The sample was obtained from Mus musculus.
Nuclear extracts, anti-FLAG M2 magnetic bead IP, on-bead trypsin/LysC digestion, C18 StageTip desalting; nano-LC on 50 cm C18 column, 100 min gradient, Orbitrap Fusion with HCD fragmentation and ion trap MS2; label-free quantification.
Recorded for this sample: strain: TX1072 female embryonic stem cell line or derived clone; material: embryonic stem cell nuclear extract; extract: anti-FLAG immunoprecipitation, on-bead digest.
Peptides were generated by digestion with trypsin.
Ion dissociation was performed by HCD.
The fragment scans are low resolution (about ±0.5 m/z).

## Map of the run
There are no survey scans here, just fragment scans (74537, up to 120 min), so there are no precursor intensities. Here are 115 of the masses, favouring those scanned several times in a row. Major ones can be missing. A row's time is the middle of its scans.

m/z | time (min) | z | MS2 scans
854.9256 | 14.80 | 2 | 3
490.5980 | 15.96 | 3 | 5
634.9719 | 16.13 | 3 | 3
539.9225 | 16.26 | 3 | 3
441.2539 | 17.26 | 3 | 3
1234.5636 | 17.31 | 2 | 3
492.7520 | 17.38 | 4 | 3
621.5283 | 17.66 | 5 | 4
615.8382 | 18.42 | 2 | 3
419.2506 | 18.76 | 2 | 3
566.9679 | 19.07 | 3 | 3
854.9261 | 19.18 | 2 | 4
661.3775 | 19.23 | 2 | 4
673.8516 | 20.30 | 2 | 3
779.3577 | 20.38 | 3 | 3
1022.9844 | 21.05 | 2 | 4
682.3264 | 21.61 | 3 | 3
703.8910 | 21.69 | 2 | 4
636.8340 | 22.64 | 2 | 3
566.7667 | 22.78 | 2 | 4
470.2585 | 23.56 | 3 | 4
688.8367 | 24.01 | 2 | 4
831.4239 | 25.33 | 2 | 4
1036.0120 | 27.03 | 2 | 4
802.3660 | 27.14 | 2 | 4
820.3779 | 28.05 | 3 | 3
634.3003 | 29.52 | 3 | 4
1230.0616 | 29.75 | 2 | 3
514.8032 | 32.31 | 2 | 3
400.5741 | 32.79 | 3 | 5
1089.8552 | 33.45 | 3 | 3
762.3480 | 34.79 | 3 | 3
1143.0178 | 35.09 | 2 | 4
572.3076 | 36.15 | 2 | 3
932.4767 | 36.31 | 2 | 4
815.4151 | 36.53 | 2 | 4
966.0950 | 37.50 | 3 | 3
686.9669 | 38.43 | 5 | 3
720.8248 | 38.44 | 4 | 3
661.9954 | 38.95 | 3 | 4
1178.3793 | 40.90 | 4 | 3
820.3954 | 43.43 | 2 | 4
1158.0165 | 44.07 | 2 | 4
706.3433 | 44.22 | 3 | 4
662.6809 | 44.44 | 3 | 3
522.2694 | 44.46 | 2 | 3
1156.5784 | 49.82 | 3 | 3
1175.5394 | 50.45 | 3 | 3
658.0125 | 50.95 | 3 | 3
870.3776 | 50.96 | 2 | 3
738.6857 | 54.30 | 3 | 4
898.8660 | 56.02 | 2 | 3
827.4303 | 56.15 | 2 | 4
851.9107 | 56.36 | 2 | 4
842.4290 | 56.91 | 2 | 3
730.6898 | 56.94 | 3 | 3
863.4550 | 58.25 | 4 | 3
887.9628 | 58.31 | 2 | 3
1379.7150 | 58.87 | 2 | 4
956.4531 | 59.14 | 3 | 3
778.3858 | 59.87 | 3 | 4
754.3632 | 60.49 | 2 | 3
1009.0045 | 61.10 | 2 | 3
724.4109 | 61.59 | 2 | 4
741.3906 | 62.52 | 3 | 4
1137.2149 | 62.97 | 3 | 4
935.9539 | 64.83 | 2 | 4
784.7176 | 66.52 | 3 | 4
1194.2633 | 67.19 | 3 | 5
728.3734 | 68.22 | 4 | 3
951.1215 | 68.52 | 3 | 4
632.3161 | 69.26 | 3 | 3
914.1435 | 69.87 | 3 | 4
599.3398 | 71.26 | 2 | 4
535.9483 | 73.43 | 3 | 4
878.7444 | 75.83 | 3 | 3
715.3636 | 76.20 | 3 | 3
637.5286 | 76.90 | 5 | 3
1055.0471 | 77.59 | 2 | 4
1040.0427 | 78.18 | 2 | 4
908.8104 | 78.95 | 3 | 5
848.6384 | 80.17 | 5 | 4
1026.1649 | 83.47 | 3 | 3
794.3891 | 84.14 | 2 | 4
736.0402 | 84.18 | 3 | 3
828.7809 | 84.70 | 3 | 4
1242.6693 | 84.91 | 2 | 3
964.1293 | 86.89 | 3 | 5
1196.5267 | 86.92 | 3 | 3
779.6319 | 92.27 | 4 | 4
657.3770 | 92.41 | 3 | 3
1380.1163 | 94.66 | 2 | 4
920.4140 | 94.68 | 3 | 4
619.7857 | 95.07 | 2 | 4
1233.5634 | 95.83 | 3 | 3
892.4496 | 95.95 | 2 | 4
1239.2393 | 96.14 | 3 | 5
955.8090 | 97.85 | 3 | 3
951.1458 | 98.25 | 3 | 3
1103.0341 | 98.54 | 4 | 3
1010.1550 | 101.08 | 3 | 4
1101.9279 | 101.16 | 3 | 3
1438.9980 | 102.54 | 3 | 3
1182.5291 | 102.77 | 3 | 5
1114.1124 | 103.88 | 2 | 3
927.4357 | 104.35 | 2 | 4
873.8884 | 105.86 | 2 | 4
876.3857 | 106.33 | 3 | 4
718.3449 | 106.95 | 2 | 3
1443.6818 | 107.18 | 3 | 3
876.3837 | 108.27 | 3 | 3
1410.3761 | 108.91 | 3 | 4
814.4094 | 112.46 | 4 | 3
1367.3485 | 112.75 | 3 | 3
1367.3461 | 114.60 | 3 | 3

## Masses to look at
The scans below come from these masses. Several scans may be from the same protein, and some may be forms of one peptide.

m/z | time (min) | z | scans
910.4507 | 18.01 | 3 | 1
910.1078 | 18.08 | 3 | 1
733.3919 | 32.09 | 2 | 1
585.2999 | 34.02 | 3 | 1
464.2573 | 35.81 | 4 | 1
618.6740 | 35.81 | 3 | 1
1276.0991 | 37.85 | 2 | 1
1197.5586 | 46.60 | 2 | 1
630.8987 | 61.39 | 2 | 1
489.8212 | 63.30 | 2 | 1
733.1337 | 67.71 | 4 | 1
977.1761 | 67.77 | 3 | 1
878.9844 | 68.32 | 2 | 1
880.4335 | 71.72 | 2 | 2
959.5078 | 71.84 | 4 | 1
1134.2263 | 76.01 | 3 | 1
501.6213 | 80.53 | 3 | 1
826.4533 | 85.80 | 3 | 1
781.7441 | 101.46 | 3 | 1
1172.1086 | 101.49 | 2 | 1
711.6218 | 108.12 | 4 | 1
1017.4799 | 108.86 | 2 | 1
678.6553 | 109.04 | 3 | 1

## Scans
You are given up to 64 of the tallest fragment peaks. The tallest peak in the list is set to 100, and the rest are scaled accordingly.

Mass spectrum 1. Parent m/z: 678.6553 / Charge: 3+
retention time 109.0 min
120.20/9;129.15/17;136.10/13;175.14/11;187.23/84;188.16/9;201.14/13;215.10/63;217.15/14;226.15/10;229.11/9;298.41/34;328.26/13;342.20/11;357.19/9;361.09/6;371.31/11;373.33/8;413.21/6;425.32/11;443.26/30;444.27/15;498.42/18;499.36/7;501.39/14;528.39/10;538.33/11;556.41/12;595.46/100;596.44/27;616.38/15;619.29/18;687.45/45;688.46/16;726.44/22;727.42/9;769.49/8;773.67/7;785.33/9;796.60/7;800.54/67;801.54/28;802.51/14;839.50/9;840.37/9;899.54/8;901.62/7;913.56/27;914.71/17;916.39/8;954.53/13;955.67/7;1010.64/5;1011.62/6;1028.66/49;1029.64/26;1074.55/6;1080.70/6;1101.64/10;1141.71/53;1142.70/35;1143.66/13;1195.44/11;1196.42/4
Top candidate: SEMDNPQMFDLMPPLLR
Reliability: very high, 99%
Could also be: none
From: Mcf.2 transforming sequence (Mcf2, Q8BLE2)
Peak assignments:
120.20/9 = imm(F);129.15/17 = ?;136.10/13 = ?;175.14/11 = y1;187.23/84 = ?;188.16/9 = ?;201.14/13 = ?;215.10/63 = ?;217.15/14 = b2;226.15/10 = ?;229.11/9 = ?;298.41/34 = y5(2+);328.26/13 = ?;342.20/11 = ?;357.19/9 = ?;361.09/6 = ?;371.31/11 = ?;373.33/8 = ?;413.21/6 = ?;425.32/11 = ?;443.26/30 = ?;444.27/15 = ?;498.42/18 = y4;499.36/7 = y4+i;501.39/14 = ?;528.39/10 = ?;538.33/11 = ?;556.41/12 = ?;595.46/100 = y5;596.44/27 = y5+i;616.38/15 = ?;619.29/18 = ?;687.45/45 = ?;688.46/16 = ?;726.44/22 = y6;727.42/9 = y6+i;769.49/8 = ?;773.67/7 = ?;785.33/9 = b7-NH3;796.60/7 = ?;800.54/67 = ?;801.54/28 = ?;802.51/14 = ?;839.50/9 = y7;840.37/9 = ?;899.54/8 = ?;901.62/7 = ?;913.56/27 = ?;914.71/17 = ?;916.39/8 = b8-NH3;954.53/13 = y8;955.67/7 = y8+i;1010.64/5 = ?;1011.62/6 = ?;1028.66/49 = ?;1029.64/26 = ?;1074.55/6 = ?;1080.70/6 = ?;1101.64/10 = y9;1141.71/53 = ?;1142.70/35 = ?;1143.66/13 = ?;1195.44/11 = b10;1196.42/4 = b10+i

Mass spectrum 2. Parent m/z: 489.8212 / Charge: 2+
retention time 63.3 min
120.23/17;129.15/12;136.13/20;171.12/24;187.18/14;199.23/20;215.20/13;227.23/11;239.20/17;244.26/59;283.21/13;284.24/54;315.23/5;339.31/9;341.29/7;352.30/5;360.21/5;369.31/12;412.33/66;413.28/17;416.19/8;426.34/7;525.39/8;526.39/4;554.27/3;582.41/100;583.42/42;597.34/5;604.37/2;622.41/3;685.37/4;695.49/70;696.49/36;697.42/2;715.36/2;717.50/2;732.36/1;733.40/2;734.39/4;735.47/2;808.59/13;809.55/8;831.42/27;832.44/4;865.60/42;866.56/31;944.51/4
Top candidate: LGLLGLPAPK
Reliability: very high, 99%
Could also be: none
From: Cell division cycle 5-like protein (Cdc5l, Q6A068)
Peak assignments:
120.23/17 = ?;129.15/12 = y1-H2O;136.13/20 = ?;171.12/24 = b2;187.18/14 = ?;199.23/20 = ?;215.20/13 = ?;227.23/11 = y2-NH3;239.20/17 = ?;244.26/59 = y2;283.21/13 = ?;284.24/54 = b3;315.23/5 = y3;339.31/9 = ?;341.29/7 = ?;352.30/5 = ?;360.21/5 = ?;369.31/12 = a4;412.33/66 = y4;413.28/17 = y4+i;416.19/8 = ?;426.34/7 = a5;525.39/8 = y5;526.39/4 = y5+i;554.27/3 = ?;582.41/100 = y6;583.42/42 = y6+i;597.34/5 = ?;604.37/2 = ?;622.41/3 = ?;685.37/4 = ?;695.49/70 = y7;696.49/36 = y7+i;697.42/2 = ?;715.36/2 = ?;717.50/2 = b8-H2O;732.36/1 = ?;733.40/2 = ?;734.39/4 = ?;735.47/2 = b8;808.59/13 = y8;809.55/8 = y8+i;831.42/27 = ?;832.44/4 = ?;865.60/42 = y9;866.56/31 = ?;944.51/4 = ?

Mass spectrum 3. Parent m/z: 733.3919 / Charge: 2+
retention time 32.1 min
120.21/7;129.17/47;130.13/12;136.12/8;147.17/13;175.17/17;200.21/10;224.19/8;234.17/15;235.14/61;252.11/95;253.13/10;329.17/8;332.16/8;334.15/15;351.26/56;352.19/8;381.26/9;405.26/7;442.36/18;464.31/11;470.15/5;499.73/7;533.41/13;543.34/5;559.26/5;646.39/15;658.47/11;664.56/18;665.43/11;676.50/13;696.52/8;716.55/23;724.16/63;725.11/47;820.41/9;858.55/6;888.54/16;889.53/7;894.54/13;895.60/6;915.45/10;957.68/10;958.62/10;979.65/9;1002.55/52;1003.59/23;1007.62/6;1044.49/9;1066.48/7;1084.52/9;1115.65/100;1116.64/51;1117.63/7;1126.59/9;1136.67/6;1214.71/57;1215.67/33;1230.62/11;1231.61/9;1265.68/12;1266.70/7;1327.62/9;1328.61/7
Top candidate: NHVLNELIQTER
Reliability: very high, 99%
Could also be: none
From: Mcf.2 transforming sequence (Mcf2, Q8BLE2)
Peak assignments:
120.21/7 = ?;129.17/47 = ?;130.13/12 = ?;136.12/8 = ?;147.17/13 = ?;175.17/17 = y1;200.21/10 = ?;224.19/8 = a2;234.17/15 = b2-H2O;235.14/61 = b2-NH3;252.11/95 = b2;253.13/10 = ?;329.17/8 = ?;332.16/8 = ?;334.15/15 = b3-NH3;351.26/56 = b3;352.19/8 = b3+i;381.26/9 = ?;405.26/7 = y3;442.36/18 = ?;464.31/11 = b4;470.15/5 = ?;499.73/7 = ?;533.41/13 = y4;543.34/5 = ?;559.26/5 = ?;646.39/15 = y5;658.47/11 = ?;664.56/18 = ?;665.43/11 = ?;676.50/13 = y11(2+);696.52/8 = ?;716.55/23 = ?;724.16/63 = prec-H2O(2+);725.11/47 = ?;820.41/9 = b7;858.55/6 = ?;888.54/16 = y7;889.53/7 = y7+i;894.54/13 = ?;895.60/6 = ?;915.45/10 = b8-H2O;957.68/10 = ?;958.62/10 = ?;979.65/9 = ?;1002.55/52 = y8;1003.59/23 = y8+i;1007.62/6 = ?;1044.49/9 = b9-NH3;1066.48/7 = ?;1084.52/9 = ?;1115.65/100 = y9;1116.64/51 = y9+i;1117.63/7 = ?;1126.59/9 = ?;1136.67/6 = ?;1214.71/57 = y10;1215.67/33 = y10+i;1230.62/11 = ?;1231.61/9 = ?;1265.68/12 = ?;1266.70/7 = ?;1327.62/9 = ?;1328.61/7 = ?

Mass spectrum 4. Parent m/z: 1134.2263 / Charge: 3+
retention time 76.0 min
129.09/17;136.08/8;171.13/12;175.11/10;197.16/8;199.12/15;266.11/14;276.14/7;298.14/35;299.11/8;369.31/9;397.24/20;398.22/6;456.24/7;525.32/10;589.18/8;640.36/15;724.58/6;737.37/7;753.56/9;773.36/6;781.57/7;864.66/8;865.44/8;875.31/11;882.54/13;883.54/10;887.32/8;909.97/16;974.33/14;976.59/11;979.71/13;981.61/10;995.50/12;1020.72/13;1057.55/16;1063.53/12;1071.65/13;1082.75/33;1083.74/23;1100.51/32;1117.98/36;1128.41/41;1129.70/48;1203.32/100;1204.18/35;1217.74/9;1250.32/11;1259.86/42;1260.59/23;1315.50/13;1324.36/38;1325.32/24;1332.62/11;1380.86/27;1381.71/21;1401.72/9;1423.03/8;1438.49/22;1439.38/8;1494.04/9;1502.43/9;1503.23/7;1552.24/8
Top candidate: TPVVQDLELGALSEEAAGGDEDREKEILMER picked at isotope +1
Reliability: very high, 98%
Could also be: none
From: Unconventional myosin-IXb (Myo9b, Q9QY06)
Peak assignments:
129.09/17 = ?;136.08/8 = ?;171.13/12 = a2;175.11/10 = y1;197.16/8 = ?;199.12/15 = b2;266.11/14 = ?;276.14/7 = ?;298.14/35 = b3;299.11/8 = ?;369.31/9 = ?;397.24/20 = b4;398.22/6 = b4+i;456.24/7 = ?;525.32/10 = b5;589.18/8 = ?;640.36/15 = b6;724.58/6 = y11(2+);737.37/7 = ?;753.56/9 = b7;773.36/6 = y6-NH3;781.57/7 = ?;864.66/8 = ?;865.44/8 = b8-NH3 or y15-H2O(2+);875.31/11 = ?;882.54/13 = b8;883.54/10 = ?;887.32/8 = ?;909.97/16 = y16(2+);974.33/14 = y17(2+);976.59/11 = ?;979.71/13 = ?;981.61/10 = ?;995.50/12 = b9;1020.72/13 = ?;1057.55/16 = ?;1063.53/12 = ?;1071.65/13 = ?;1082.75/33 = y19(2+);1083.74/23 = ?;1100.51/32 = y30(3+);1117.98/36 = ?;1128.41/41 = ?;1129.70/48 = ?;1203.32/100 = y22(2+);1204.18/35 = ?;1217.74/9 = ?;1250.32/11 = ?;1259.86/42 = y23(2+);1260.59/23 = ?;1315.50/13 = ?;1324.36/38 = y24(2+);1325.32/24 = ?;1332.62/11 = ?;1380.86/27 = y25(2+);1381.71/21 = ?;1401.72/9 = ?;1423.03/8 = ?;1438.49/22 = y26(2+);1439.38/8 = ?;1494.04/9 = ?;1502.43/9 = y27(2+);1503.23/7 = ?;1552.24/8 = y28(2+)

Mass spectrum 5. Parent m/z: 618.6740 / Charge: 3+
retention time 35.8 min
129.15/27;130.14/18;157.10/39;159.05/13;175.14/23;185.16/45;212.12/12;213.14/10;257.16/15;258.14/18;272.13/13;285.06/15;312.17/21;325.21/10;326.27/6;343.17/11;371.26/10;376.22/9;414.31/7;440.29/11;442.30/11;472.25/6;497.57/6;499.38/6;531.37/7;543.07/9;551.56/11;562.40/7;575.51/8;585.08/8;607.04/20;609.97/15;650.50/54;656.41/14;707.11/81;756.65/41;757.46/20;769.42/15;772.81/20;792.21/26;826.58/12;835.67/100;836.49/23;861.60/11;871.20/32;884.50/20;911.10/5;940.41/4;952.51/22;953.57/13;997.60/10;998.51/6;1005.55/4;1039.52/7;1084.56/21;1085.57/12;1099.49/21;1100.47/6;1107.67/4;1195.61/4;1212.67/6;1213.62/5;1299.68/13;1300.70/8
Top candidate: LASAVLSQSLDLSEKHR
Reliability: very high, 99%
Could also be: none
From: Unconventional myosin-IXb (Myo9b, Q9QY06)
Peak assignments:
129.15/27 = ?;130.14/18 = ?;157.10/39 = a2 or y1-H2O;159.05/13 = ?;175.14/23 = y1;185.16/45 = b2;212.12/12 = ?;213.14/10 = ?;257.16/15 = ?;258.14/18 = ?;272.13/13 = b3;285.06/15 = ?;312.17/21 = y2;325.21/10 = b4-H2O;326.27/6 = ?;343.17/11 = b4;371.26/10 = ?;376.22/9 = ?;414.31/7 = a5;440.29/11 = y3;442.30/11 = b5;472.25/6 = ?;497.57/6 = ?;499.38/6 = y8(2+);531.37/7 = ?;543.07/9 = y9(2+);551.56/11 = ?;562.40/7 = ?;575.51/8 = ?;585.08/8 = ?;607.04/20 = y10(2+);609.97/15 = ?;650.50/54 = y11(2+);656.41/14 = y5;707.11/81 = y12(2+);756.65/41 = y13(2+);757.46/20 = ?;769.42/15 = y6;772.81/20 = ?;792.21/26 = y14(2+);826.58/12 = y15-H2O(2+);835.67/100 = y15(2+);836.49/23 = ?;861.60/11 = ?;871.20/32 = y16(2+);884.50/20 = y7;911.10/5 = ?;940.41/4 = ?;952.51/22 = b10-H2O;953.57/13 = b10-H2O+i;997.60/10 = y8;998.51/6 = y8+i;1005.55/4 = ?;1039.52/7 = ?;1084.56/21 = y9;1085.57/12 = ?;1099.49/21 = ?;1100.47/6 = ?;1107.67/4 = ?;1195.61/4 = y10-NH3;1212.67/6 = y10;1213.62/5 = y10+i;1299.68/13 = y11;1300.70/8 = y11+i

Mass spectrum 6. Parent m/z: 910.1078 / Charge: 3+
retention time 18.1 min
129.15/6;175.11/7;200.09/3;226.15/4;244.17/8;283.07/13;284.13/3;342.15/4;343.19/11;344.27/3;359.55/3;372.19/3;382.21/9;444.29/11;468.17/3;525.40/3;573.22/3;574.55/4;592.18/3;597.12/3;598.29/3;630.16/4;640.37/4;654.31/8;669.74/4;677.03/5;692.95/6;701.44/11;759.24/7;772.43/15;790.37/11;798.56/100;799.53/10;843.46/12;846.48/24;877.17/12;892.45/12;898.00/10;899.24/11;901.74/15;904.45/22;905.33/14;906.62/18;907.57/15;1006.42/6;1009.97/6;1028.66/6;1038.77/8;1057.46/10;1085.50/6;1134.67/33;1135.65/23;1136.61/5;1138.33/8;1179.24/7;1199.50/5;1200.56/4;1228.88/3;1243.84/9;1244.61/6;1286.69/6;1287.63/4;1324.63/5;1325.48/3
Top candidate: DKKPSLEGVEETESNGGQAAQETPAR
Reliability: very high, 99%
Could also be: none
From: Unconventional myosin-IXb (Myo9b, Q9QY06)
Peak assignments:
129.15/6 = ?;175.11/7 = y1;200.09/3 = ?;226.15/4 = b2-H2O;244.17/8 = b2;283.07/13 = ?;284.13/3 = ?;342.15/4 = ?;343.19/11 = y3;344.27/3 = ?;359.55/3 = ?;372.19/3 = b3;382.21/9 = ?;444.29/11 = y4;468.17/3 = ?;525.40/3 = ?;573.22/3 = y5;574.55/4 = ?;592.18/3 = ?;597.12/3 = ?;598.29/3 = ?;630.16/4 = ?;640.37/4 = ?;654.31/8 = ?;669.74/4 = ?;677.03/5 = ?;692.95/6 = ?;701.44/11 = y6;759.24/7 = ?;772.43/15 = y7;790.37/11 = ?;798.56/100 = b7;799.53/10 = b7+i;843.46/12 = y8;846.48/24 = ?;877.17/12 = ?;892.45/12 = ?;898.00/10 = ?;899.24/11 = ?;901.74/15 = ?;904.45/22 = prec-H2O(3+);905.33/14 = ?;906.62/18 = ?;907.57/15 = ?;1006.42/6 = ?;1009.97/6 = ?;1028.66/6 = y10;1038.77/8 = ?;1057.46/10 = ?;1085.50/6 = y11;1134.67/33 = ?;1135.65/23 = ?;1136.61/5 = ?;1138.33/8 = ?;1179.24/7 = y23(2+);1199.50/5 = y12;1200.56/4 = y12+i;1228.88/3 = ?;1243.84/9 = ?;1244.61/6 = ?;1286.69/6 = y13;1287.63/4 = y13+i;1324.63/5 = ?;1325.48/3 = ?

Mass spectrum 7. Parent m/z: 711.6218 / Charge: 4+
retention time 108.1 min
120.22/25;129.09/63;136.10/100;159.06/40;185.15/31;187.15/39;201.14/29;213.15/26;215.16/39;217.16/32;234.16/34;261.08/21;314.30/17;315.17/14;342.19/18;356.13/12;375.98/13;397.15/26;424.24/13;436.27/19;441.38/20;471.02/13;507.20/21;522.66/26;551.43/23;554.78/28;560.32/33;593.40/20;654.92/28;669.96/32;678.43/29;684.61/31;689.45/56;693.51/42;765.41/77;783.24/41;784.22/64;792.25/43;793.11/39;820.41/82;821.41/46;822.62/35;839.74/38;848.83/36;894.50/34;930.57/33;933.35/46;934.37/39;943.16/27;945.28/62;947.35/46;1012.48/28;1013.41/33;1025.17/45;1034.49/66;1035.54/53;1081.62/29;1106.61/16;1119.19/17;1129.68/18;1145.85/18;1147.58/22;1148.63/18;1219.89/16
Top candidate: SAVGHVFSLDKNLQSLITLMEYYSK
Reliability: very high, 98%
Could also be: none
From: Protein virilizer homolog (Virma, A2AIV2)
Peak assignments:
120.22/25 = imm(F);129.09/63 = y1-H2O;136.10/100 = imm(Y);159.06/40 = b2;185.15/31 = ?;187.15/39 = ?;201.14/29 = ?;213.15/26 = ?;215.16/39 = ?;217.16/32 = ?;234.16/34 = y2;261.08/21 = ?;314.30/17 = ?;315.17/14 = ?;342.19/18 = ?;356.13/12 = ?;375.98/13 = ?;397.15/26 = y3;424.24/13 = a5;436.27/19 = ?;441.38/20 = ?;471.02/13 = ?;507.20/21 = b10(2+);522.66/26 = ?;551.43/23 = b6;554.78/28 = ?;560.32/33 = y4;593.40/20 = ?;654.92/28 = ?;669.96/32 = ?;678.43/29 = ?;684.61/31 = ?;689.45/56 = y5;693.51/42 = ?;765.41/77 = y19(3+);783.24/41 = ?;784.22/64 = ?;792.25/43 = ?;793.11/39 = ?;820.41/82 = y6;821.41/46 = y6+i;822.62/35 = ?;839.74/38 = ?;848.83/36 = b16(2+);894.50/34 = ?;930.57/33 = ?;933.35/46 = y7;934.37/39 = ?;943.16/27 = ?;945.28/62 = ?;947.35/46 = ?;1012.48/28 = b19(2+);1013.41/33 = b10;1025.17/45 = ?;1034.49/66 = y8;1035.54/53 = y8+i;1081.62/29 = ?;1106.61/16 = ?;1119.19/17 = ?;1129.68/18 = y9-H2O;1145.85/18 = ?;1147.58/22 = y9;1148.63/18 = y9+i;1219.89/16 = ?

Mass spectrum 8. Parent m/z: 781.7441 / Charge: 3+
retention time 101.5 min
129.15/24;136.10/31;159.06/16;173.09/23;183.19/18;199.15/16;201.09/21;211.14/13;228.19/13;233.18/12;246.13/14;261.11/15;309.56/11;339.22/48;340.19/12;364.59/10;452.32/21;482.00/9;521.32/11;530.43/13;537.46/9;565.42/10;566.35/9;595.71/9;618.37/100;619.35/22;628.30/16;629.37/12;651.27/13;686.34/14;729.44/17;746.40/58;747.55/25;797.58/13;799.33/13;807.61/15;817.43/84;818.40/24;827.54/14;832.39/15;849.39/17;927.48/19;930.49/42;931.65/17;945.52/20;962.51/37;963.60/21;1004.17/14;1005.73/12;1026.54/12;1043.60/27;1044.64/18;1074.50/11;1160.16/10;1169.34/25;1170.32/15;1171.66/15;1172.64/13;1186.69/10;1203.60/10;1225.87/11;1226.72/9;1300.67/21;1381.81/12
Top candidate: NADGSIQYLPIQLLAQPTAACR
Reliability: high, 90%
Could also be: none
From: Unconventional myosin-IXb (Myo9b, Q9QY06)
Peak assignments:
129.15/24 = ?;136.10/31 = imm(Y);159.06/16 = ?;173.09/23 = ?;183.19/18 = ?;199.15/16 = ?;201.09/21 = ?;211.14/13 = ?;228.19/13 = ?;233.18/12 = ?;246.13/14 = ?;261.11/15 = y2-NH3 or y5(2+);309.56/11 = ?;339.22/48 = ?;340.19/12 = ?;364.59/10 = ?;452.32/21 = ?;482.00/9 = ?;521.32/11 = y5;530.43/13 = ?;537.46/9 = ?;565.42/10 = ?;566.35/9 = ?;595.71/9 = ?;618.37/100 = y6;619.35/22 = y6+i;628.30/16 = ?;629.37/12 = ?;651.27/13 = ?;686.34/14 = b7;729.44/17 = ?;746.40/58 = y7;747.55/25 = y7+i;797.58/13 = ?;799.33/13 = b15(2+) or y8-H2O;807.61/15 = ?;817.43/84 = y8;818.40/24 = y8+i;827.54/14 = ?;832.39/15 = b8-NH3;849.39/17 = b8;927.48/19 = ?;930.49/42 = y9;931.65/17 = y9+i;945.52/20 = ?;962.51/37 = b9 or b18(2+);963.60/21 = ?;1004.17/14 = ?;1005.73/12 = ?;1026.54/12 = y10-NH3;1043.60/27 = y10;1044.64/18 = y10+i;1074.50/11 = ?;1160.16/10 = ?;1169.34/25 = ?;1170.32/15 = ?;1171.66/15 = y11;1172.64/13 = ?;1186.69/10 = ?;1203.60/10 = ?;1225.87/11 = ?;1226.72/9 = ?;1300.67/21 = b12;1381.81/12 = y13

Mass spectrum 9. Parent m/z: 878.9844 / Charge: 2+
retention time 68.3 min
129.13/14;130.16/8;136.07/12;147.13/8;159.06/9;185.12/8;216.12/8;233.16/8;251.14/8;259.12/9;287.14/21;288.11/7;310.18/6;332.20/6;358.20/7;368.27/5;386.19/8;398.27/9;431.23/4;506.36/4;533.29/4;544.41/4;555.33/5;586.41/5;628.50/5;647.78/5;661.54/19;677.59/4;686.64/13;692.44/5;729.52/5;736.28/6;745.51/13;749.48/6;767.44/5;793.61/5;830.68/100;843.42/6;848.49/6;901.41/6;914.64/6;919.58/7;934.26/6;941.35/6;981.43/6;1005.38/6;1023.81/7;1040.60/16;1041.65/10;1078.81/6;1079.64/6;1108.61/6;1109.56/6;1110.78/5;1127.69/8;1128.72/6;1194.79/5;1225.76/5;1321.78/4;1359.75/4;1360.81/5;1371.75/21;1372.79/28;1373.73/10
Top candidate: SAGAVPFSPTLGQIGGAVK
Reliability: very high, 99%
Could also be: none
From: Phosphatidylinositol 4-phosphate 3-kinase C2 domain-containing subunit alpha (Pik3c2a, Q61194)
Peak assignments:
129.13/14 = y1-H2O;130.16/8 = ?;136.07/12 = ?;147.13/8 = y1;159.06/9 = b2;185.12/8 = ?;216.12/8 = b3;233.16/8 = ?;251.14/8 = ?;259.12/9 = a4;287.14/21 = b4;288.11/7 = ?;310.18/6 = ?;332.20/6 = ?;358.20/7 = a5;368.27/5 = b5-H2O;386.19/8 = b5;398.27/9 = ?;431.23/4 = y5;506.36/4 = ?;533.29/4 = ?;544.41/4 = y6;555.33/5 = ?;586.41/5 = ?;628.50/5 = ?;647.78/5 = ?;661.54/19 = ?;677.59/4 = ?;686.64/13 = y14(2+);692.44/5 = ?;729.52/5 = y8;736.28/6 = ?;745.51/13 = ?;749.48/6 = ?;767.44/5 = ?;793.61/5 = ?;830.68/100 = ?;843.42/6 = ?;848.49/6 = ?;901.41/6 = ?;914.64/6 = ?;919.58/7 = ?;934.26/6 = ?;941.35/6 = ?;981.43/6 = ?;1005.38/6 = ?;1023.81/7 = ?;1040.60/16 = y11;1041.65/10 = y11+i;1078.81/6 = ?;1079.64/6 = ?;1108.61/6 = ?;1109.56/6 = ?;1110.78/5 = ?;1127.69/8 = y12;1128.72/6 = y12+i;1194.79/5 = ?;1225.76/5 = ?;1321.78/4 = ?;1359.75/4 = ?;1360.81/5 = ?;1371.75/21 = y14;1372.79/28 = ?;1373.73/10 = ?

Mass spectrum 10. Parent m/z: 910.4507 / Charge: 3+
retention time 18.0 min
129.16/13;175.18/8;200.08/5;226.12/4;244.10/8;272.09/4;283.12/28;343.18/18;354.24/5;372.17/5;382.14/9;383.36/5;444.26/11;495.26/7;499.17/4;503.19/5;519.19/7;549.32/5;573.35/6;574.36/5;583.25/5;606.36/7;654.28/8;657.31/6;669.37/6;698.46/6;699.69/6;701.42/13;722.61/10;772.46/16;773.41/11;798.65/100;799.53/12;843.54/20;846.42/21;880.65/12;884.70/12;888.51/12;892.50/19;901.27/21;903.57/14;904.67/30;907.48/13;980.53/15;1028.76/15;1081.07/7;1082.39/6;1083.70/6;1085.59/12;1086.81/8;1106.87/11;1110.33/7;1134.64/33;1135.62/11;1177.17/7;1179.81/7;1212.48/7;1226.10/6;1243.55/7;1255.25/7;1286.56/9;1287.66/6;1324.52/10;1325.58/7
Top candidate: DKKPSLEGVEETESNGGQAAQETPAR picked at isotope +1
Reliability: low, 45%
Could also be: DKKPSLEGVEETESN(+0.98)GGQAAQETPAR (low, 45%)
Deamidation and a 13C precursor both add about 1 Da.
From: Unconventional myosin-IXb (Myo9b, Q9QY06)
Peak assignments for the leading candidate:
129.16/13 = ?;175.18/8 = y1;200.08/5 = ?;226.12/4 = ?;244.10/8 = b2;272.09/4 = ?;283.12/28 = ?;343.18/18 = y3;354.24/5 = b3-H2O;372.17/5 = b3;382.14/9 = ?;383.36/5 = ?;444.26/11 = y4;495.26/7 = ?;499.17/4 = ?;503.19/5 = ?;519.19/7 = ?;549.32/5 = ?;573.35/6 = y5;574.36/5 = ?;583.25/5 = ?;606.36/7 = ?;654.28/8 = ?;657.31/6 = b12(2+);669.37/6 = b6;698.46/6 = ?;699.69/6 = ?;701.42/13 = y6;722.61/10 = ?;772.46/16 = y7;773.41/11 = ?;798.65/100 = b7;799.53/12 = b7+i;843.54/20 = y8;846.42/21 = ?;880.65/12 = ?;884.70/12 = ?;888.51/12 = ?;892.50/19 = ?;901.27/21 = ?;903.57/14 = ?;904.67/30 = ?;907.48/13 = ?;980.53/15 = ?;1028.76/15 = y10;1081.07/7 = ?;1082.39/6 = ?;1083.70/6 = b10;1085.59/12 = y11;1086.81/8 = ?;1106.87/11 = ?;1110.33/7 = ?;1134.64/33 = ?;1135.62/11 = ?;1177.17/7 = ?;1179.81/7 = ?;1212.48/7 = b11;1226.10/6 = ?;1243.55/7 = ?;1255.25/7 = ?;1286.56/9 = y13;1287.66/6 = y13+i;1324.52/10 = ?;1325.58/7 = ?

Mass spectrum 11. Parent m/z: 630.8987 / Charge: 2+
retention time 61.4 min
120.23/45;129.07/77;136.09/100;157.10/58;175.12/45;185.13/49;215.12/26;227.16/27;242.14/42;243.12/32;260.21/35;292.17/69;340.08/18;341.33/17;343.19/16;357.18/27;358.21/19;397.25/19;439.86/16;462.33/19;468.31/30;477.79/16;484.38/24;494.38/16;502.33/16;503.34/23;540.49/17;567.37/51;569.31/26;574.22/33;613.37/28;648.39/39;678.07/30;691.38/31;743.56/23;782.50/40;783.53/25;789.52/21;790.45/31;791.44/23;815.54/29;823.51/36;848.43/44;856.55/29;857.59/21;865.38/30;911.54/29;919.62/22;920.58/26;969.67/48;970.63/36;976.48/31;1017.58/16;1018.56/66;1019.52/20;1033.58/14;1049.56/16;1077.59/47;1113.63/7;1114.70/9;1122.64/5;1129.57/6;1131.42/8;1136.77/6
Top candidate: YQLLLKELLK
Reliability: very high, 99%
Could also be: none
From: Mcf.2 transforming sequence (Mcf2, Q8BLE2)
Peak assignments:
120.23/45 = ?;129.07/77 = y1-H2O;136.09/100 = ?;157.10/58 = ?;175.12/45 = ?;185.13/49 = ?;215.12/26 = ?;227.16/27 = ?;242.14/42 = y2-H2O;243.12/32 = ?;260.21/35 = y2;292.17/69 = b2;340.08/18 = ?;341.33/17 = ?;343.19/16 = ?;357.18/27 = ?;358.21/19 = ?;397.25/19 = ?;439.86/16 = ?;462.33/19 = ?;468.31/30 = ?;477.79/16 = ?;484.38/24 = y4-H2O;494.38/16 = ?;502.33/16 = y4;503.34/23 = ?;540.49/17 = y9-H2O(2+);567.37/51 = ?;569.31/26 = ?;574.22/33 = ?;613.37/28 = b5-H2O or y5-NH3;648.39/39 = ?;678.07/30 = ?;691.38/31 = ?;743.56/23 = y6;782.50/40 = ?;783.53/25 = ?;789.52/21 = ?;790.45/31 = ?;791.44/23 = ?;815.54/29 = ?;823.51/36 = ?;848.43/44 = ?;856.55/29 = y7;857.59/21 = ?;865.38/30 = ?;911.54/29 = ?;919.62/22 = ?;920.58/26 = ?;969.67/48 = y8;970.63/36 = y8+i;976.48/31 = ?;1017.58/16 = ?;1018.56/66 = ?;1019.52/20 = ?;1033.58/14 = ?;1049.56/16 = ?;1077.59/47 = ?;1113.63/7 = ?;1114.70/9 = b9;1122.64/5 = ?;1129.57/6 = ?;1131.42/8 = ?;1136.77/6 = ?

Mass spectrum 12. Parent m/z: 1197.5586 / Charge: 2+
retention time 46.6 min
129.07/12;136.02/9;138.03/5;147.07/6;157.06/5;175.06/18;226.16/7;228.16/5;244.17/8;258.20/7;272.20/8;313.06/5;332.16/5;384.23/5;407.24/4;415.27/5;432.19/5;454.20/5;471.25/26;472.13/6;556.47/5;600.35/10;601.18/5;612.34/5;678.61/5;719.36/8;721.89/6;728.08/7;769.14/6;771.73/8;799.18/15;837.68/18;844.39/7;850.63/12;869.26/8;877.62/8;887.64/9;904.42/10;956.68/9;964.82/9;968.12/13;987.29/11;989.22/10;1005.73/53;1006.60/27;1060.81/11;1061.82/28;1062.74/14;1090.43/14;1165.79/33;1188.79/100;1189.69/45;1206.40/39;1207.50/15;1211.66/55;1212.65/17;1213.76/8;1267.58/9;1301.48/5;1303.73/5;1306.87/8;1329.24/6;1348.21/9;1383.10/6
Top candidate: RAQDEHPQEDGYYFLLQER
Reliability: very high, 99%
Could also be: none
From: Unconventional myosin-IXb (Myo9b, Q9QY06)
Peak assignments:
129.07/12 = a1;136.02/9 = imm(Y);138.03/5 = ?;147.07/6 = ?;157.06/5 = y1-H2O;175.06/18 = y1;226.16/7 = ?;228.16/5 = b2;244.17/8 = ?;258.20/7 = ?;272.20/8 = ?;313.06/5 = ?;332.16/5 = ?;384.23/5 = ?;407.24/4 = ?;415.27/5 = y3-NH3;432.19/5 = y3;454.20/5 = b4-NH3;471.25/26 = b4;472.13/6 = b4+i;556.47/5 = ?;600.35/10 = b5;601.18/5 = b5+i;612.34/5 = ?;678.61/5 = ?;719.36/8 = b6-H2O;721.89/6 = ?;728.08/7 = ?;769.14/6 = ?;771.73/8 = ?;799.18/15 = ?;837.68/18 = ?;844.39/7 = ?;850.63/12 = ?;869.26/8 = ?;877.62/8 = ?;887.64/9 = ?;904.42/10 = ?;956.68/9 = ?;964.82/9 = ?;968.12/13 = ?;987.29/11 = ?;989.22/10 = ?;1005.73/53 = ?;1006.60/27 = ?;1060.81/11 = ?;1061.82/28 = ?;1062.74/14 = ?;1090.43/14 = ?;1165.79/33 = ?;1188.79/100 = prec-H2O(2+);1189.69/45 = ?;1206.40/39 = b10;1207.50/15 = b10+i;1211.66/55 = ?;1212.65/17 = ?;1213.76/8 = ?;1267.58/9 = ?;1301.48/5 = ?;1303.73/5 = y10;1306.87/8 = ?;1329.24/6 = ?;1348.21/9 = ?;1383.10/6 = ?

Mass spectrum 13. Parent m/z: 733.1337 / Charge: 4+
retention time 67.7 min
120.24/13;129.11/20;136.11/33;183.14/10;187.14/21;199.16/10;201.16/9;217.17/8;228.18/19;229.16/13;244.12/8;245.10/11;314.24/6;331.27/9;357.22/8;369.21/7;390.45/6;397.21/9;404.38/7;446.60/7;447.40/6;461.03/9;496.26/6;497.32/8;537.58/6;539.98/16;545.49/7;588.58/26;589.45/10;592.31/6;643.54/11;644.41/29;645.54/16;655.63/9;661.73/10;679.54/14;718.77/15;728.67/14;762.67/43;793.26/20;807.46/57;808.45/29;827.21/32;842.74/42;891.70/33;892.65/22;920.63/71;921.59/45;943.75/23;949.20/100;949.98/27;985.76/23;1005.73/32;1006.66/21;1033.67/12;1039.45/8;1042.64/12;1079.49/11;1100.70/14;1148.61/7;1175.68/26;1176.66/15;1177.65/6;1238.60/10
Top candidate: KPTGLFYLLDEESNFPHATSHTLLAK
Reliability: very high, 99%
Could also be: none
From: Unconventional myosin-IXb (Myo9b, Q9QY06)
Peak assignments:
120.24/13 = imm(F);129.11/20 = y1-H2O;136.11/33 = imm(Y);183.14/10 = ?;187.14/21 = ?;199.16/10 = ?;201.16/9 = y2-NH3;217.17/8 = ?;228.18/19 = ?;229.16/13 = ?;244.12/8 = ?;245.10/11 = ?;314.24/6 = y3-NH3;331.27/9 = y3;357.22/8 = ?;369.21/7 = ?;390.45/6 = ?;397.21/9 = ?;404.38/7 = b7(2+);446.60/7 = ?;447.40/6 = ?;461.03/9 = b8(2+);496.26/6 = ?;497.32/8 = b5;537.58/6 = ?;539.98/16 = y10(2+);545.49/7 = y5;588.58/26 = y11(2+);589.45/10 = ?;592.31/6 = ?;643.54/11 = ?;644.41/29 = b6;645.54/16 = b6+i;655.63/9 = ?;661.73/10 = ?;679.54/14 = ?;718.77/15 = y13(2+);728.67/14 = prec-H2O(4+);762.67/43 = y14(2+);793.26/20 = ?;807.46/57 = b7;808.45/29 = b7+i;827.21/32 = y15(2+);842.74/42 = ?;891.70/33 = y16(2+);892.65/22 = ?;920.63/71 = b8;921.59/45 = b8+i;943.75/23 = ?;949.20/100 = y17(2+);949.98/27 = ?;985.76/23 = ?;1005.73/32 = y18(2+);1006.66/21 = ?;1033.67/12 = b9;1039.45/8 = ?;1042.64/12 = ?;1079.49/11 = ?;1100.70/14 = ?;1148.61/7 = b10;1175.68/26 = y11;1176.66/15 = y11+i;1177.65/6 = ?;1238.60/10 = ?

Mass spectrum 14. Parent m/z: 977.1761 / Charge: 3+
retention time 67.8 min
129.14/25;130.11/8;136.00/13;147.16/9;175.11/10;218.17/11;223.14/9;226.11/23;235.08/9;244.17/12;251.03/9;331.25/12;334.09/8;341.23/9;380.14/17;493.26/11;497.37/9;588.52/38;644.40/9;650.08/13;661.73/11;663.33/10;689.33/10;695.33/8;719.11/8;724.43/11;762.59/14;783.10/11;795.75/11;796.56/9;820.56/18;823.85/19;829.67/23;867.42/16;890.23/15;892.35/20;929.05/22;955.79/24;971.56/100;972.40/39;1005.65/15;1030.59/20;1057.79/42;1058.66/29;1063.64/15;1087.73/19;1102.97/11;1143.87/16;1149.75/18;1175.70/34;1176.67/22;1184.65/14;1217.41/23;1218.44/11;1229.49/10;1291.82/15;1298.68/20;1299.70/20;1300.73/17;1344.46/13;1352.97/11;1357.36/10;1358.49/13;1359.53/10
The same neutral mass as scan 13, at another charge and at about the same time. Shared peaks include that scan's b5, b6, y3, y11, y11(2+), y13(2+) and y14(2+).
Top candidate: KPTGLFYLLDEESNFPHATSHTLLAK
Reliability: very high, 98%
Could also be: none
From: Unconventional myosin-IXb (Myo9b, Q9QY06)
Peak assignments:
129.14/25 = y1-H2O;130.11/8 = ?;136.00/13 = imm(Y);147.16/9 = y1;175.11/10 = ?;218.17/11 = y2;223.14/9 = ?;226.11/23 = b2;235.08/9 = ?;244.17/12 = ?;251.03/9 = ?;331.25/12 = y3;334.09/8 = ?;341.23/9 = ?;380.14/17 = ?;493.26/11 = ?;497.37/9 = b5;588.52/38 = y11(2+);644.40/9 = b6;650.08/13 = ?;661.73/11 = ?;663.33/10 = ?;689.33/10 = ?;695.33/8 = ?;719.11/8 = y13(2+);724.43/11 = ?;762.59/14 = y14(2+);783.10/11 = ?;795.75/11 = ?;796.56/9 = ?;820.56/18 = ?;823.85/19 = ?;829.67/23 = b22(3+);867.42/16 = b23(3+);890.23/15 = ?;892.35/20 = ?;929.05/22 = ?;955.79/24 = ?;971.56/100 = prec-H2O(3+);972.40/39 = ?;1005.65/15 = y18(2+) or a9;1030.59/20 = b18(2+);1057.79/42 = ?;1058.66/29 = ?;1063.64/15 = ?;1087.73/19 = ?;1102.97/11 = ?;1143.87/16 = y20(2+);1149.75/18 = ?;1175.70/34 = y11;1176.67/22 = y11+i;1184.65/14 = ?;1217.41/23 = y21(2+);1218.44/11 = ?;1229.49/10 = ?;1291.82/15 = ?;1298.68/20 = ?;1299.70/20 = ?;1300.73/17 = ?;1344.46/13 = ?;1352.97/11 = y24(2+);1357.36/10 = ?;1358.49/13 = ?;1359.53/10 = ?

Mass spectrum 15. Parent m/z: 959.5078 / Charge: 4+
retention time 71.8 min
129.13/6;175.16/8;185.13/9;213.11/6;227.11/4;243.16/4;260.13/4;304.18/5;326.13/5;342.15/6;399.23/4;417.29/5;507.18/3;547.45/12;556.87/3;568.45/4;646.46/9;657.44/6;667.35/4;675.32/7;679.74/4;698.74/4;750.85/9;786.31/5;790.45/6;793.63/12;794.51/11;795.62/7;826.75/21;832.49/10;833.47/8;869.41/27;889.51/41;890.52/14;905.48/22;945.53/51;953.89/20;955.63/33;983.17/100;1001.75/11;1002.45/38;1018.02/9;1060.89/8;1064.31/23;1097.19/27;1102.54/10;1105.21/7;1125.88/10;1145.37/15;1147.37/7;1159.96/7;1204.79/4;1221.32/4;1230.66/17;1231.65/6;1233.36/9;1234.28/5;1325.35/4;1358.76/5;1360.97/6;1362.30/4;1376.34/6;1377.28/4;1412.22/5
Top candidate: unknown

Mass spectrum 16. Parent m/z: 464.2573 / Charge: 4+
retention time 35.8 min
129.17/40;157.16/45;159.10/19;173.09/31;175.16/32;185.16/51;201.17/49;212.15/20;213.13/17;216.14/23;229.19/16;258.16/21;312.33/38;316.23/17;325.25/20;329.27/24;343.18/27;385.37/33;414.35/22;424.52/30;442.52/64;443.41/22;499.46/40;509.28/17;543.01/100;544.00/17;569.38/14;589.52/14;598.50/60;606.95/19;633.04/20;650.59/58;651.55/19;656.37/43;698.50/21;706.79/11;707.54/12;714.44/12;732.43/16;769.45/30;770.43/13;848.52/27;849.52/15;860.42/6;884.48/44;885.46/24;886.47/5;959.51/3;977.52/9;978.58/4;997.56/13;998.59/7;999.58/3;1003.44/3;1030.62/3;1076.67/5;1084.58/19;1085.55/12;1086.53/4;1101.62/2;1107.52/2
The same neutral mass as scan 5, in a different charge state and at about the same time. The peaks in common include scan 5's y7, y8, y8(2+), y9, y9(2+), y10(2+), y11(2+) and y12(2+).
Top candidate: LASAVLSQSLDLSEKHR
Reliability: very high, 99%
Could also be: none
From: Unconventional myosin-IXb (Myo9b, Q9QY06)
Peak assignments:
129.17/40 = ?;157.16/45 = a2 or y1-H2O;159.10/19 = ?;173.09/31 = ?;175.16/32 = y1;185.16/51 = b2;201.17/49 = ?;212.15/20 = ?;213.13/17 = ?;216.14/23 = ?;229.19/16 = ?;258.16/21 = ?;312.33/38 = y2;316.23/17 = ?;325.25/20 = b4-H2O;329.27/24 = ?;343.18/27 = b4;385.37/33 = y6(2+);414.35/22 = ?;424.52/30 = ?;442.52/64 = ?;443.41/22 = ?;499.46/40 = y8(2+);509.28/17 = ?;543.01/100 = y9(2+);544.00/17 = ?;569.38/14 = y4;589.52/14 = ?;598.50/60 = ?;606.95/19 = y10(2+);633.04/20 = ?;650.59/58 = y11(2+);651.55/19 = ?;656.37/43 = y5;698.50/21 = ?;706.79/11 = y12(2+);707.54/12 = ?;714.44/12 = ?;732.43/16 = ?;769.45/30 = y6;770.43/13 = ?;848.52/27 = ?;849.52/15 = ?;860.42/6 = ?;884.48/44 = y7;885.46/24 = y7+i;886.47/5 = ?;959.51/3 = ?;977.52/9 = ?;978.58/4 = ?;997.56/13 = y8;998.59/7 = y8+i;999.58/3 = ?;1003.44/3 = ?;1030.62/3 = ?;1076.67/5 = ?;1084.58/19 = y9;1085.55/12 = ?;1086.53/4 = ?;1101.62/2 = ?;1107.52/2 = ?

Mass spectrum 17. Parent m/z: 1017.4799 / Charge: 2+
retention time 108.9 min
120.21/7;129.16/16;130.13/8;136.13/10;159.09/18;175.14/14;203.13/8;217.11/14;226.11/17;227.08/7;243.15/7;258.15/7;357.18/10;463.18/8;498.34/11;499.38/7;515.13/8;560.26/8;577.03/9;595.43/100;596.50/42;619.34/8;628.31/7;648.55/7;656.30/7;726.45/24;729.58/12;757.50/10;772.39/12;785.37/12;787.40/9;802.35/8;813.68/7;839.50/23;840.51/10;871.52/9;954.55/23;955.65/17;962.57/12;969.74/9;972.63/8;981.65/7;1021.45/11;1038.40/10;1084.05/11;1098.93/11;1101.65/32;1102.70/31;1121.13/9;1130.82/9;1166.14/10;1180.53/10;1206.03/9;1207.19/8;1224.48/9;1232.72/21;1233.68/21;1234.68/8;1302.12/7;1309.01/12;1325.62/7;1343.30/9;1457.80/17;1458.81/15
The same neutral mass as scan 1, at another charge and at about the same time. Shared peaks include scan 1's b2, y1, y4, y5, y6, y7, y8 and y9.
Top candidate: SEMDNPQMFDLMPPLLR
Reliability: very high, 99%
Could also be: none
From: Mcf.2 transforming sequence (Mcf2, Q8BLE2)
Peak assignments:
120.21/7 = imm(F);129.16/16 = ?;130.13/8 = ?;136.13/10 = ?;159.09/18 = ?;175.14/14 = y1;203.13/8 = ?;217.11/14 = b2;226.11/17 = ?;227.08/7 = ?;243.15/7 = ?;258.15/7 = ?;357.18/10 = ?;463.18/8 = b4;498.34/11 = y4;499.38/7 = ?;515.13/8 = ?;560.26/8 = b5-NH3;577.03/9 = ?;595.43/100 = y5;596.50/42 = y5+i;619.34/8 = ?;628.31/7 = ?;648.55/7 = ?;656.30/7 = b6-H2O;726.45/24 = y6;729.58/12 = y12(2+);757.50/10 = ?;772.39/12 = ?;785.37/12 = b7-NH3;787.40/9 = ?;802.35/8 = b7;813.68/7 = ?;839.50/23 = y7;840.51/10 = y7+i;871.52/9 = ?;954.55/23 = y8;955.65/17 = y8+i;962.57/12 = ?;969.74/9 = ?;972.63/8 = ?;981.65/7 = ?;1021.45/11 = ?;1038.40/10 = ?;1084.05/11 = ?;1098.93/11 = ?;1101.65/32 = y9;1102.70/31 = ?;1121.13/9 = ?;1130.82/9 = ?;1166.14/10 = ?;1180.53/10 = ?;1206.03/9 = ?;1207.19/8 = ?;1224.48/9 = ?;1232.72/21 = y10;1233.68/21 = ?;1234.68/8 = ?;1302.12/7 = ?;1309.01/12 = ?;1325.62/7 = ?;1343.30/9 = ?;1457.80/17 = y12;1458.81/15 = y12+i

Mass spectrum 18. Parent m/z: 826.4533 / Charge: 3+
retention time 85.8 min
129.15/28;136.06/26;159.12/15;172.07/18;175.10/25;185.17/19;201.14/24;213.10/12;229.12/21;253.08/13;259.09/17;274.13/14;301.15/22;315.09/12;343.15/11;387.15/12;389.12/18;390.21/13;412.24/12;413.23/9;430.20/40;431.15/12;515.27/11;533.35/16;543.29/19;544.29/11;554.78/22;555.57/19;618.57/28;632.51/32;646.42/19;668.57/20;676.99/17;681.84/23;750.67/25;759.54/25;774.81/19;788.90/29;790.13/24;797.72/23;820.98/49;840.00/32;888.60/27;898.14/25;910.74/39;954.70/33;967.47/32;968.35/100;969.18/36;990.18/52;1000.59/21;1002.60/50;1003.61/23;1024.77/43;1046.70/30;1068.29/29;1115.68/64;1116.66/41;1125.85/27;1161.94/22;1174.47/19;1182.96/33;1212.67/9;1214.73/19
Compared with scan 3, the neutral mass is about 1011.57 Da heavier. Shared peaks include that scan's y1, y4, y5, y7, y8, y9 and y10.
Top candidate: LDNSLDILKNHVLNELIQTER
Reliability: very high, 99%
Could also be: none
From: Mcf.2 transforming sequence (Mcf2, Q8BLE2)
Peak assignments:
129.15/28 = ?;136.06/26 = ?;159.12/15 = ?;172.07/18 = ?;175.10/25 = y1;185.17/19 = ?;201.14/24 = a2;213.10/12 = ?;229.12/21 = b2;253.08/13 = ?;259.09/17 = ?;274.13/14 = ?;301.15/22 = ?;315.09/12 = ?;343.15/11 = b3;387.15/12 = ?;389.12/18 = ?;390.21/13 = ?;412.24/12 = b4-H2O;413.23/9 = ?;430.20/40 = b4;431.15/12 = b4+i;515.27/11 = y4-H2O or a5;533.35/16 = y4;543.29/19 = b5;544.29/11 = ?;554.78/22 = ?;555.57/19 = ?;618.57/28 = ?;632.51/32 = b11(2+);646.42/19 = y5;668.57/20 = ?;676.99/17 = ?;681.84/23 = b12(2+);750.67/25 = y19(3+);759.54/25 = y6;774.81/19 = ?;788.90/29 = ?;790.13/24 = ?;797.72/23 = y13(2+);820.98/49 = ?;840.00/32 = ?;888.60/27 = y7;898.14/25 = ?;910.74/39 = y15(2+);954.70/33 = ?;967.47/32 = ?;968.35/100 = y16(2+);969.18/36 = ?;990.18/52 = ?;1000.59/21 = ?;1002.60/50 = y8;1003.61/23 = y8+i;1024.77/43 = y17(2+);1046.70/30 = ?;1068.29/29 = y18(2+);1115.68/64 = y9;1116.66/41 = y9+i;1125.85/27 = ?;1161.94/22 = ?;1174.47/19 = ?;1182.96/33 = y20(2+);1212.67/9 = ?;1214.73/19 = y10

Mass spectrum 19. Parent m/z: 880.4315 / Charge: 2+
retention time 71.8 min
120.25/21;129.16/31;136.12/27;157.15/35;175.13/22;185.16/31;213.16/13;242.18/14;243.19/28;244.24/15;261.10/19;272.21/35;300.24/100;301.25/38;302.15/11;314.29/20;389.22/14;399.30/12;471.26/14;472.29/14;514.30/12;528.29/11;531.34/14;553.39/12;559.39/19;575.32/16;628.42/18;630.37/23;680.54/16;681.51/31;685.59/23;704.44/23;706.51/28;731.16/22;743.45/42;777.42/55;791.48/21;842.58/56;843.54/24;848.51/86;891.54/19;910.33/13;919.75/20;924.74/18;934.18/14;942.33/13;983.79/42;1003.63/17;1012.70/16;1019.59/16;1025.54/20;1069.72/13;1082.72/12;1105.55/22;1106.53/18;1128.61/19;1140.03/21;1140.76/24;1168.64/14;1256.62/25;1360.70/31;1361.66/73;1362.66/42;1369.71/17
Top candidate: not identified

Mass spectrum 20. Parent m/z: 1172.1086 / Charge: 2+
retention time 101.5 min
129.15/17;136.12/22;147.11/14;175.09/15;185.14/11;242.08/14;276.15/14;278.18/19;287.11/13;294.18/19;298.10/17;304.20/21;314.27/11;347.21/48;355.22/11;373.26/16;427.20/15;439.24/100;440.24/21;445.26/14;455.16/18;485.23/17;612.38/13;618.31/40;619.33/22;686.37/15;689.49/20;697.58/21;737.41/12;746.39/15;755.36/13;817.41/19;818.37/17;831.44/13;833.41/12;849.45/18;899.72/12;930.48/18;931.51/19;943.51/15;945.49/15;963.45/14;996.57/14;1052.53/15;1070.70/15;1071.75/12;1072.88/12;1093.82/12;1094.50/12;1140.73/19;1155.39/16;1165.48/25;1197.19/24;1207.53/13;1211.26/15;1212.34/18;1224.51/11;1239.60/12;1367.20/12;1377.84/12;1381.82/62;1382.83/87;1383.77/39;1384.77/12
The same neutral mass as scan 8, in a different charge state and at about the same time. The peaks in common include scan 8's b7, b8, y6, y7, y8, y9 and y13.
Top candidate: NADGSIQYLPIQLLAQPTAACR
Reliability: high, 90%
Could also be: none
From: Unconventional myosin-IXb (Myo9b, Q9QY06)
Peak assignments:
129.15/17 = ?;136.12/22 = imm(Y);147.11/14 = ?;175.09/15 = y1;185.14/11 = ?;242.08/14 = ?;276.15/14 = ?;278.18/19 = y2;287.11/13 = ?;294.18/19 = ?;298.10/17 = ?;304.20/21 = ?;314.27/11 = ?;347.21/48 = ?;355.22/11 = ?;373.26/16 = ?;427.20/15 = b5-H2O;439.24/100 = ?;440.24/21 = ?;445.26/14 = b5;455.16/18 = ?;485.23/17 = ?;612.38/13 = ?;618.31/40 = y6;619.33/22 = ?;686.37/15 = b7;689.49/20 = ?;697.58/21 = ?;737.41/12 = ?;746.39/15 = y7;755.36/13 = ?;817.41/19 = y8;818.37/17 = ?;831.44/13 = b8-H2O;833.41/12 = ?;849.45/18 = b8;899.72/12 = ?;930.48/18 = y9;931.51/19 = ?;943.51/15 = ?;945.49/15 = b9-NH3;963.45/14 = ?;996.57/14 = ?;1052.53/15 = ?;1070.70/15 = ?;1071.75/12 = ?;1072.88/12 = ?;1093.82/12 = ?;1094.50/12 = ?;1140.73/19 = ?;1155.39/16 = ?;1165.48/25 = ?;1197.19/24 = ?;1207.53/13 = ?;1211.26/15 = ?;1212.34/18 = ?;1224.51/11 = ?;1239.60/12 = ?;1367.20/12 = ?;1377.84/12 = ?;1381.82/62 = y13;1382.83/87 = ?;1383.77/39 = ?;1384.77/12 = ?

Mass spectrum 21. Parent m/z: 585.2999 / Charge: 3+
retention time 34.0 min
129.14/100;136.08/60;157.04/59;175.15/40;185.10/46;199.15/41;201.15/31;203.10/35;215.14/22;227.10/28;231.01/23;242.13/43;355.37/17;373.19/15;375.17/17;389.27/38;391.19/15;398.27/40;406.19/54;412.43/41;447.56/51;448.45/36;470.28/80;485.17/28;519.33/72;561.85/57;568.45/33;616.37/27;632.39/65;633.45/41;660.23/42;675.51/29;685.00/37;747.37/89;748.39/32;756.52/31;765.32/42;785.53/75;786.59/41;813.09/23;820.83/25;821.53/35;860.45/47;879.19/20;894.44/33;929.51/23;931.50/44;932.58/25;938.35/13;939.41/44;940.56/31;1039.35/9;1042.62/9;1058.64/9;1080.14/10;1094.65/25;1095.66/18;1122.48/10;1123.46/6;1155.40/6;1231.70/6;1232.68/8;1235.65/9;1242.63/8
Top candidate: LASNHHYALDLICQR
Reliability: very high, 99%
Could also be: none
From: Mcf.2 transforming sequence (Mcf2, Q8BLE2)
Peak assignments:
129.14/100 = ?;136.08/60 = imm(Y);157.04/59 = a2 or y1-H2O;175.15/40 = y1;185.10/46 = b2;199.15/41 = ?;201.15/31 = ?;203.10/35 = ?;215.14/22 = ?;227.10/28 = ?;231.01/23 = ?;242.13/43 = ?;355.37/17 = ?;373.19/15 = ?;375.17/17 = b10(3+);389.27/38 = ?;391.19/15 = ?;398.27/40 = ?;406.19/54 = y3;412.43/41 = b7(2+);447.56/51 = b8(2+);448.45/36 = ?;470.28/80 = ?;485.17/28 = ?;519.33/72 = y4;561.85/57 = b10(2+);568.45/33 = ?;616.37/27 = y10(2+);632.39/65 = y5;633.45/41 = ?;660.23/42 = b6;675.51/29 = ?;685.00/37 = y11(2+);747.37/89 = y6;748.39/32 = y6+i;756.52/31 = ?;765.32/42 = ?;785.53/75 = y13(2+);786.59/41 = ?;813.09/23 = ?;820.83/25 = y14(2+);821.53/35 = ?;860.45/47 = y7;879.19/20 = ?;894.44/33 = b8;929.51/23 = ?;931.50/44 = y8;932.58/25 = y8+i;938.35/13 = ?;939.41/44 = ?;940.56/31 = ?;1039.35/9 = ?;1042.62/9 = ?;1058.64/9 = ?;1080.14/10 = ?;1094.65/25 = y9;1095.66/18 = y9+i;1122.48/10 = b10;1123.46/6 = b10+i;1155.40/6 = ?;1231.70/6 = y10;1232.68/8 = ?;1235.65/9 = b11;1242.63/8 = ?

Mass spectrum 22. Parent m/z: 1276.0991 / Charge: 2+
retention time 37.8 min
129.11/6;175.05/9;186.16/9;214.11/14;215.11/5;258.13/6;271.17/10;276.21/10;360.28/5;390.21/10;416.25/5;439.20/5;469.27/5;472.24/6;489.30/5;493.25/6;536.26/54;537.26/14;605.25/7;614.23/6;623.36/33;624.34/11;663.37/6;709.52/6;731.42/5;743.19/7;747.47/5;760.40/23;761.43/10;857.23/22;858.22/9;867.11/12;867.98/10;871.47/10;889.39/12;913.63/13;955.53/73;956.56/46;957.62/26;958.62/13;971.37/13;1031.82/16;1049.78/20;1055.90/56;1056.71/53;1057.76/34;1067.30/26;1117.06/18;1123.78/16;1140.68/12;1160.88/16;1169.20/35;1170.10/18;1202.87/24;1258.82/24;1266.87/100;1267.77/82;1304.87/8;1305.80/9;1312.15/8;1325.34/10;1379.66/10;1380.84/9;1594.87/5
Top candidate: NVGFATNNSEHITYLEHSPYEK picked at isotope +1
Reliability: moderate, 75%
Could also be: NVGFATNDSEHITYLEHSPYEK (very low, 15%)
More than one peptide fits the precursor and some of the fragments.
From: Cell division cycle 5-like protein (Cdc5l, Q6A068), if the peptide is right
Peak assignments for the leading candidate:
129.11/6 = y1-H2O;175.05/9 = ?;186.16/9 = a2;214.11/14 = b2;215.11/5 = ?;258.13/6 = y2-H2O;271.17/10 = b3;276.21/10 = y2;360.28/5 = ?;390.21/10 = a4;416.25/5 = ?;439.20/5 = y3;469.27/5 = ?;472.24/6 = b5-NH3;489.30/5 = b5;493.25/6 = ?;536.26/54 = y4;537.26/14 = y4+i;605.25/7 = y5-H2O;614.23/6 = ?;623.36/33 = y5;624.34/11 = y5+i;663.37/6 = ?;709.52/6 = ?;731.42/5 = ?;743.19/7 = ?;747.47/5 = ?;760.40/23 = y6;761.43/10 = y6+i;857.23/22 = ?;858.22/9 = ?;867.11/12 = y14(2+);867.98/10 = ?;871.47/10 = y7-H2O;889.39/12 = y7;913.63/13 = ?;955.53/73 = ?;956.56/46 = ?;957.62/26 = ?;958.62/13 = ?;971.37/13 = ?;1031.82/16 = y17(2+);1049.78/20 = ?;1055.90/56 = ?;1056.71/53 = ?;1057.76/34 = ?;1067.30/26 = y18(2+);1117.06/18 = ?;1123.78/16 = ?;1140.68/12 = y19(2+);1160.88/16 = ?;1169.20/35 = y20(2+);1170.10/18 = ?;1202.87/24 = b21(2+);1258.82/24 = ?;1266.87/100 = prec-H2O(2+);1267.77/82 = ?;1304.87/8 = ?;1305.80/9 = ?;1312.15/8 = ?;1325.34/10 = ?;1379.66/10 = y11;1380.84/9 = y11+i;1594.87/5 = ?

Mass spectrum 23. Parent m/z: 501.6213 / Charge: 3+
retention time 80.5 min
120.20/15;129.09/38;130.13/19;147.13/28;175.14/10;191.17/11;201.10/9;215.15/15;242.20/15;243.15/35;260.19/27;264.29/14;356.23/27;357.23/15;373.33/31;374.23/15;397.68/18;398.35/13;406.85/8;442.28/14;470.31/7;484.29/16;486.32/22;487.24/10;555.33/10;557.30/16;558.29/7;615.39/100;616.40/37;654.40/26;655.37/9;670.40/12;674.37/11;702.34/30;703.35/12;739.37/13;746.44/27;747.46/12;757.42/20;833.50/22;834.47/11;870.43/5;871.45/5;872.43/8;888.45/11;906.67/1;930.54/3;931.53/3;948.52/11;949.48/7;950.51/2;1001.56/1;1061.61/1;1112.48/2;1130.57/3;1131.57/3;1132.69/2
Top candidate: LKEALDSMLELLK
Reliability: very high, 99%
Could also be: none
From: Mcf.2 transforming sequence (Mcf2, Q8BLE2)
Peak assignments:
120.20/15 = ?;129.09/38 = y1-H2O;130.13/19 = ?;147.13/28 = y1;175.14/10 = ?;191.17/11 = ?;201.10/9 = ?;215.15/15 = ?;242.20/15 = b2;243.15/35 = y2-NH3;260.19/27 = y2;264.29/14 = ?;356.23/27 = y3-NH3;357.23/15 = ?;373.33/31 = y3;374.23/15 = ?;397.68/18 = ?;398.35/13 = ?;406.85/8 = ?;442.28/14 = b4;470.31/7 = ?;484.29/16 = y4-H2O;486.32/22 = ?;487.24/10 = ?;555.33/10 = b5;557.30/16 = ?;558.29/7 = ?;615.39/100 = y5;616.40/37 = y5+i;654.40/26 = ?;655.37/9 = ?;670.40/12 = b6;674.37/11 = ?;702.34/30 = ?;703.35/12 = ?;739.37/13 = b7-H2O;746.44/27 = y6;747.46/12 = y6+i;757.42/20 = b7;833.50/22 = y7;834.47/11 = y7+i;870.43/5 = b8-H2O;871.45/5 = ?;872.43/8 = ?;888.45/11 = b8;906.67/1 = ?;930.54/3 = y8-H2O;931.53/3 = ?;948.52/11 = y8;949.48/7 = y8+i;950.51/2 = ?;1001.56/1 = b9;1061.61/1 = y9;1112.48/2 = ?;1130.57/3 = b10;1131.57/3 = ?;1132.69/2 = ?

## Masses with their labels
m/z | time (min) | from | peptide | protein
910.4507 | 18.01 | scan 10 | DKKPSLEGVEETESNGGQAAQETPAR picked at isotope +1 (uncertain) | Myo9b
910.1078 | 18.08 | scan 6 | DKKPSLEGVEETESNGGQAAQETPAR | Myo9b
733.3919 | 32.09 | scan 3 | NHVLNELIQTER | Mcf2
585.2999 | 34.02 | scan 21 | LASNHHYALDLICQR | Mcf2
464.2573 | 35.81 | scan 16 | LASAVLSQSLDLSEKHR | Myo9b
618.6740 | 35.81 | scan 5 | LASAVLSQSLDLSEKHR | Myo9b
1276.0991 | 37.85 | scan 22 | NVGFATNNSEHITYLEHSPYEK picked at isotope +1 (uncertain) | Cdc5l, if the peptide is right
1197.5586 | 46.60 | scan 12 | RAQDEHPQEDGYYFLLQER | Myo9b
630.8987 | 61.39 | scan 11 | YQLLLKELLK | Mcf2
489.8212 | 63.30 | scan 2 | LGLLGLPAPK | Cdc5l
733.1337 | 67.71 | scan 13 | KPTGLFYLLDEESNFPHATSHTLLAK | Myo9b
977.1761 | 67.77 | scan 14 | KPTGLFYLLDEESNFPHATSHTLLAK | Myo9b
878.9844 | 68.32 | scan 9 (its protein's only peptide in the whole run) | SAGAVPFSPTLGQIGGAVK | Pik3c2a (rests on one peptide)
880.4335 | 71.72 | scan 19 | unknown | -
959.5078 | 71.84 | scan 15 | unknown | -
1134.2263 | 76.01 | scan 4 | TPVVQDLELGALSEEAAGGDEDREKEILMER picked at isotope +1 | Myo9b
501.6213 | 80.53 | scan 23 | LKEALDSMLELLK | Mcf2
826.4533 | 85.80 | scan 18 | LDNSLDILKNHVLNELIQTER | Mcf2
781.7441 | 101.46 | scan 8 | NADGSIQYLPIQLLAQPTAACR | Myo9b
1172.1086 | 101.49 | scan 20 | NADGSIQYLPIQLLAQPTAACR | Myo9b
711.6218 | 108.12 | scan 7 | SAVGHVFSLDKNLQSLITLMEYYSK | Virma
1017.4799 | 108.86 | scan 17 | SEMDNPQMFDLMPPLLR | Mcf2
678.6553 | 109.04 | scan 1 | SEMDNPQMFDLMPPLLR | Mcf2

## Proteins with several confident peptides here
- Scans 1, 3, 11, 17, 18, 21 and 23: 6 peptides of Mcf.2 transforming sequence (Mcf2, Q8BLE2). These scans cover residues 388-402, 590-610, 625-641, 740-749 and 760-772 of its 1031 residues.
- Scans 4, 5, 6, 8, 10, 12, 13, 14, 16 and 20: 6 peptides of Unconventional myosin-IXb (Myo9b, Q9QY06). These scans cover residues 94-134, 585-610, 1294-1310, 1392-1417 and 1896-1926 of its 2114 residues.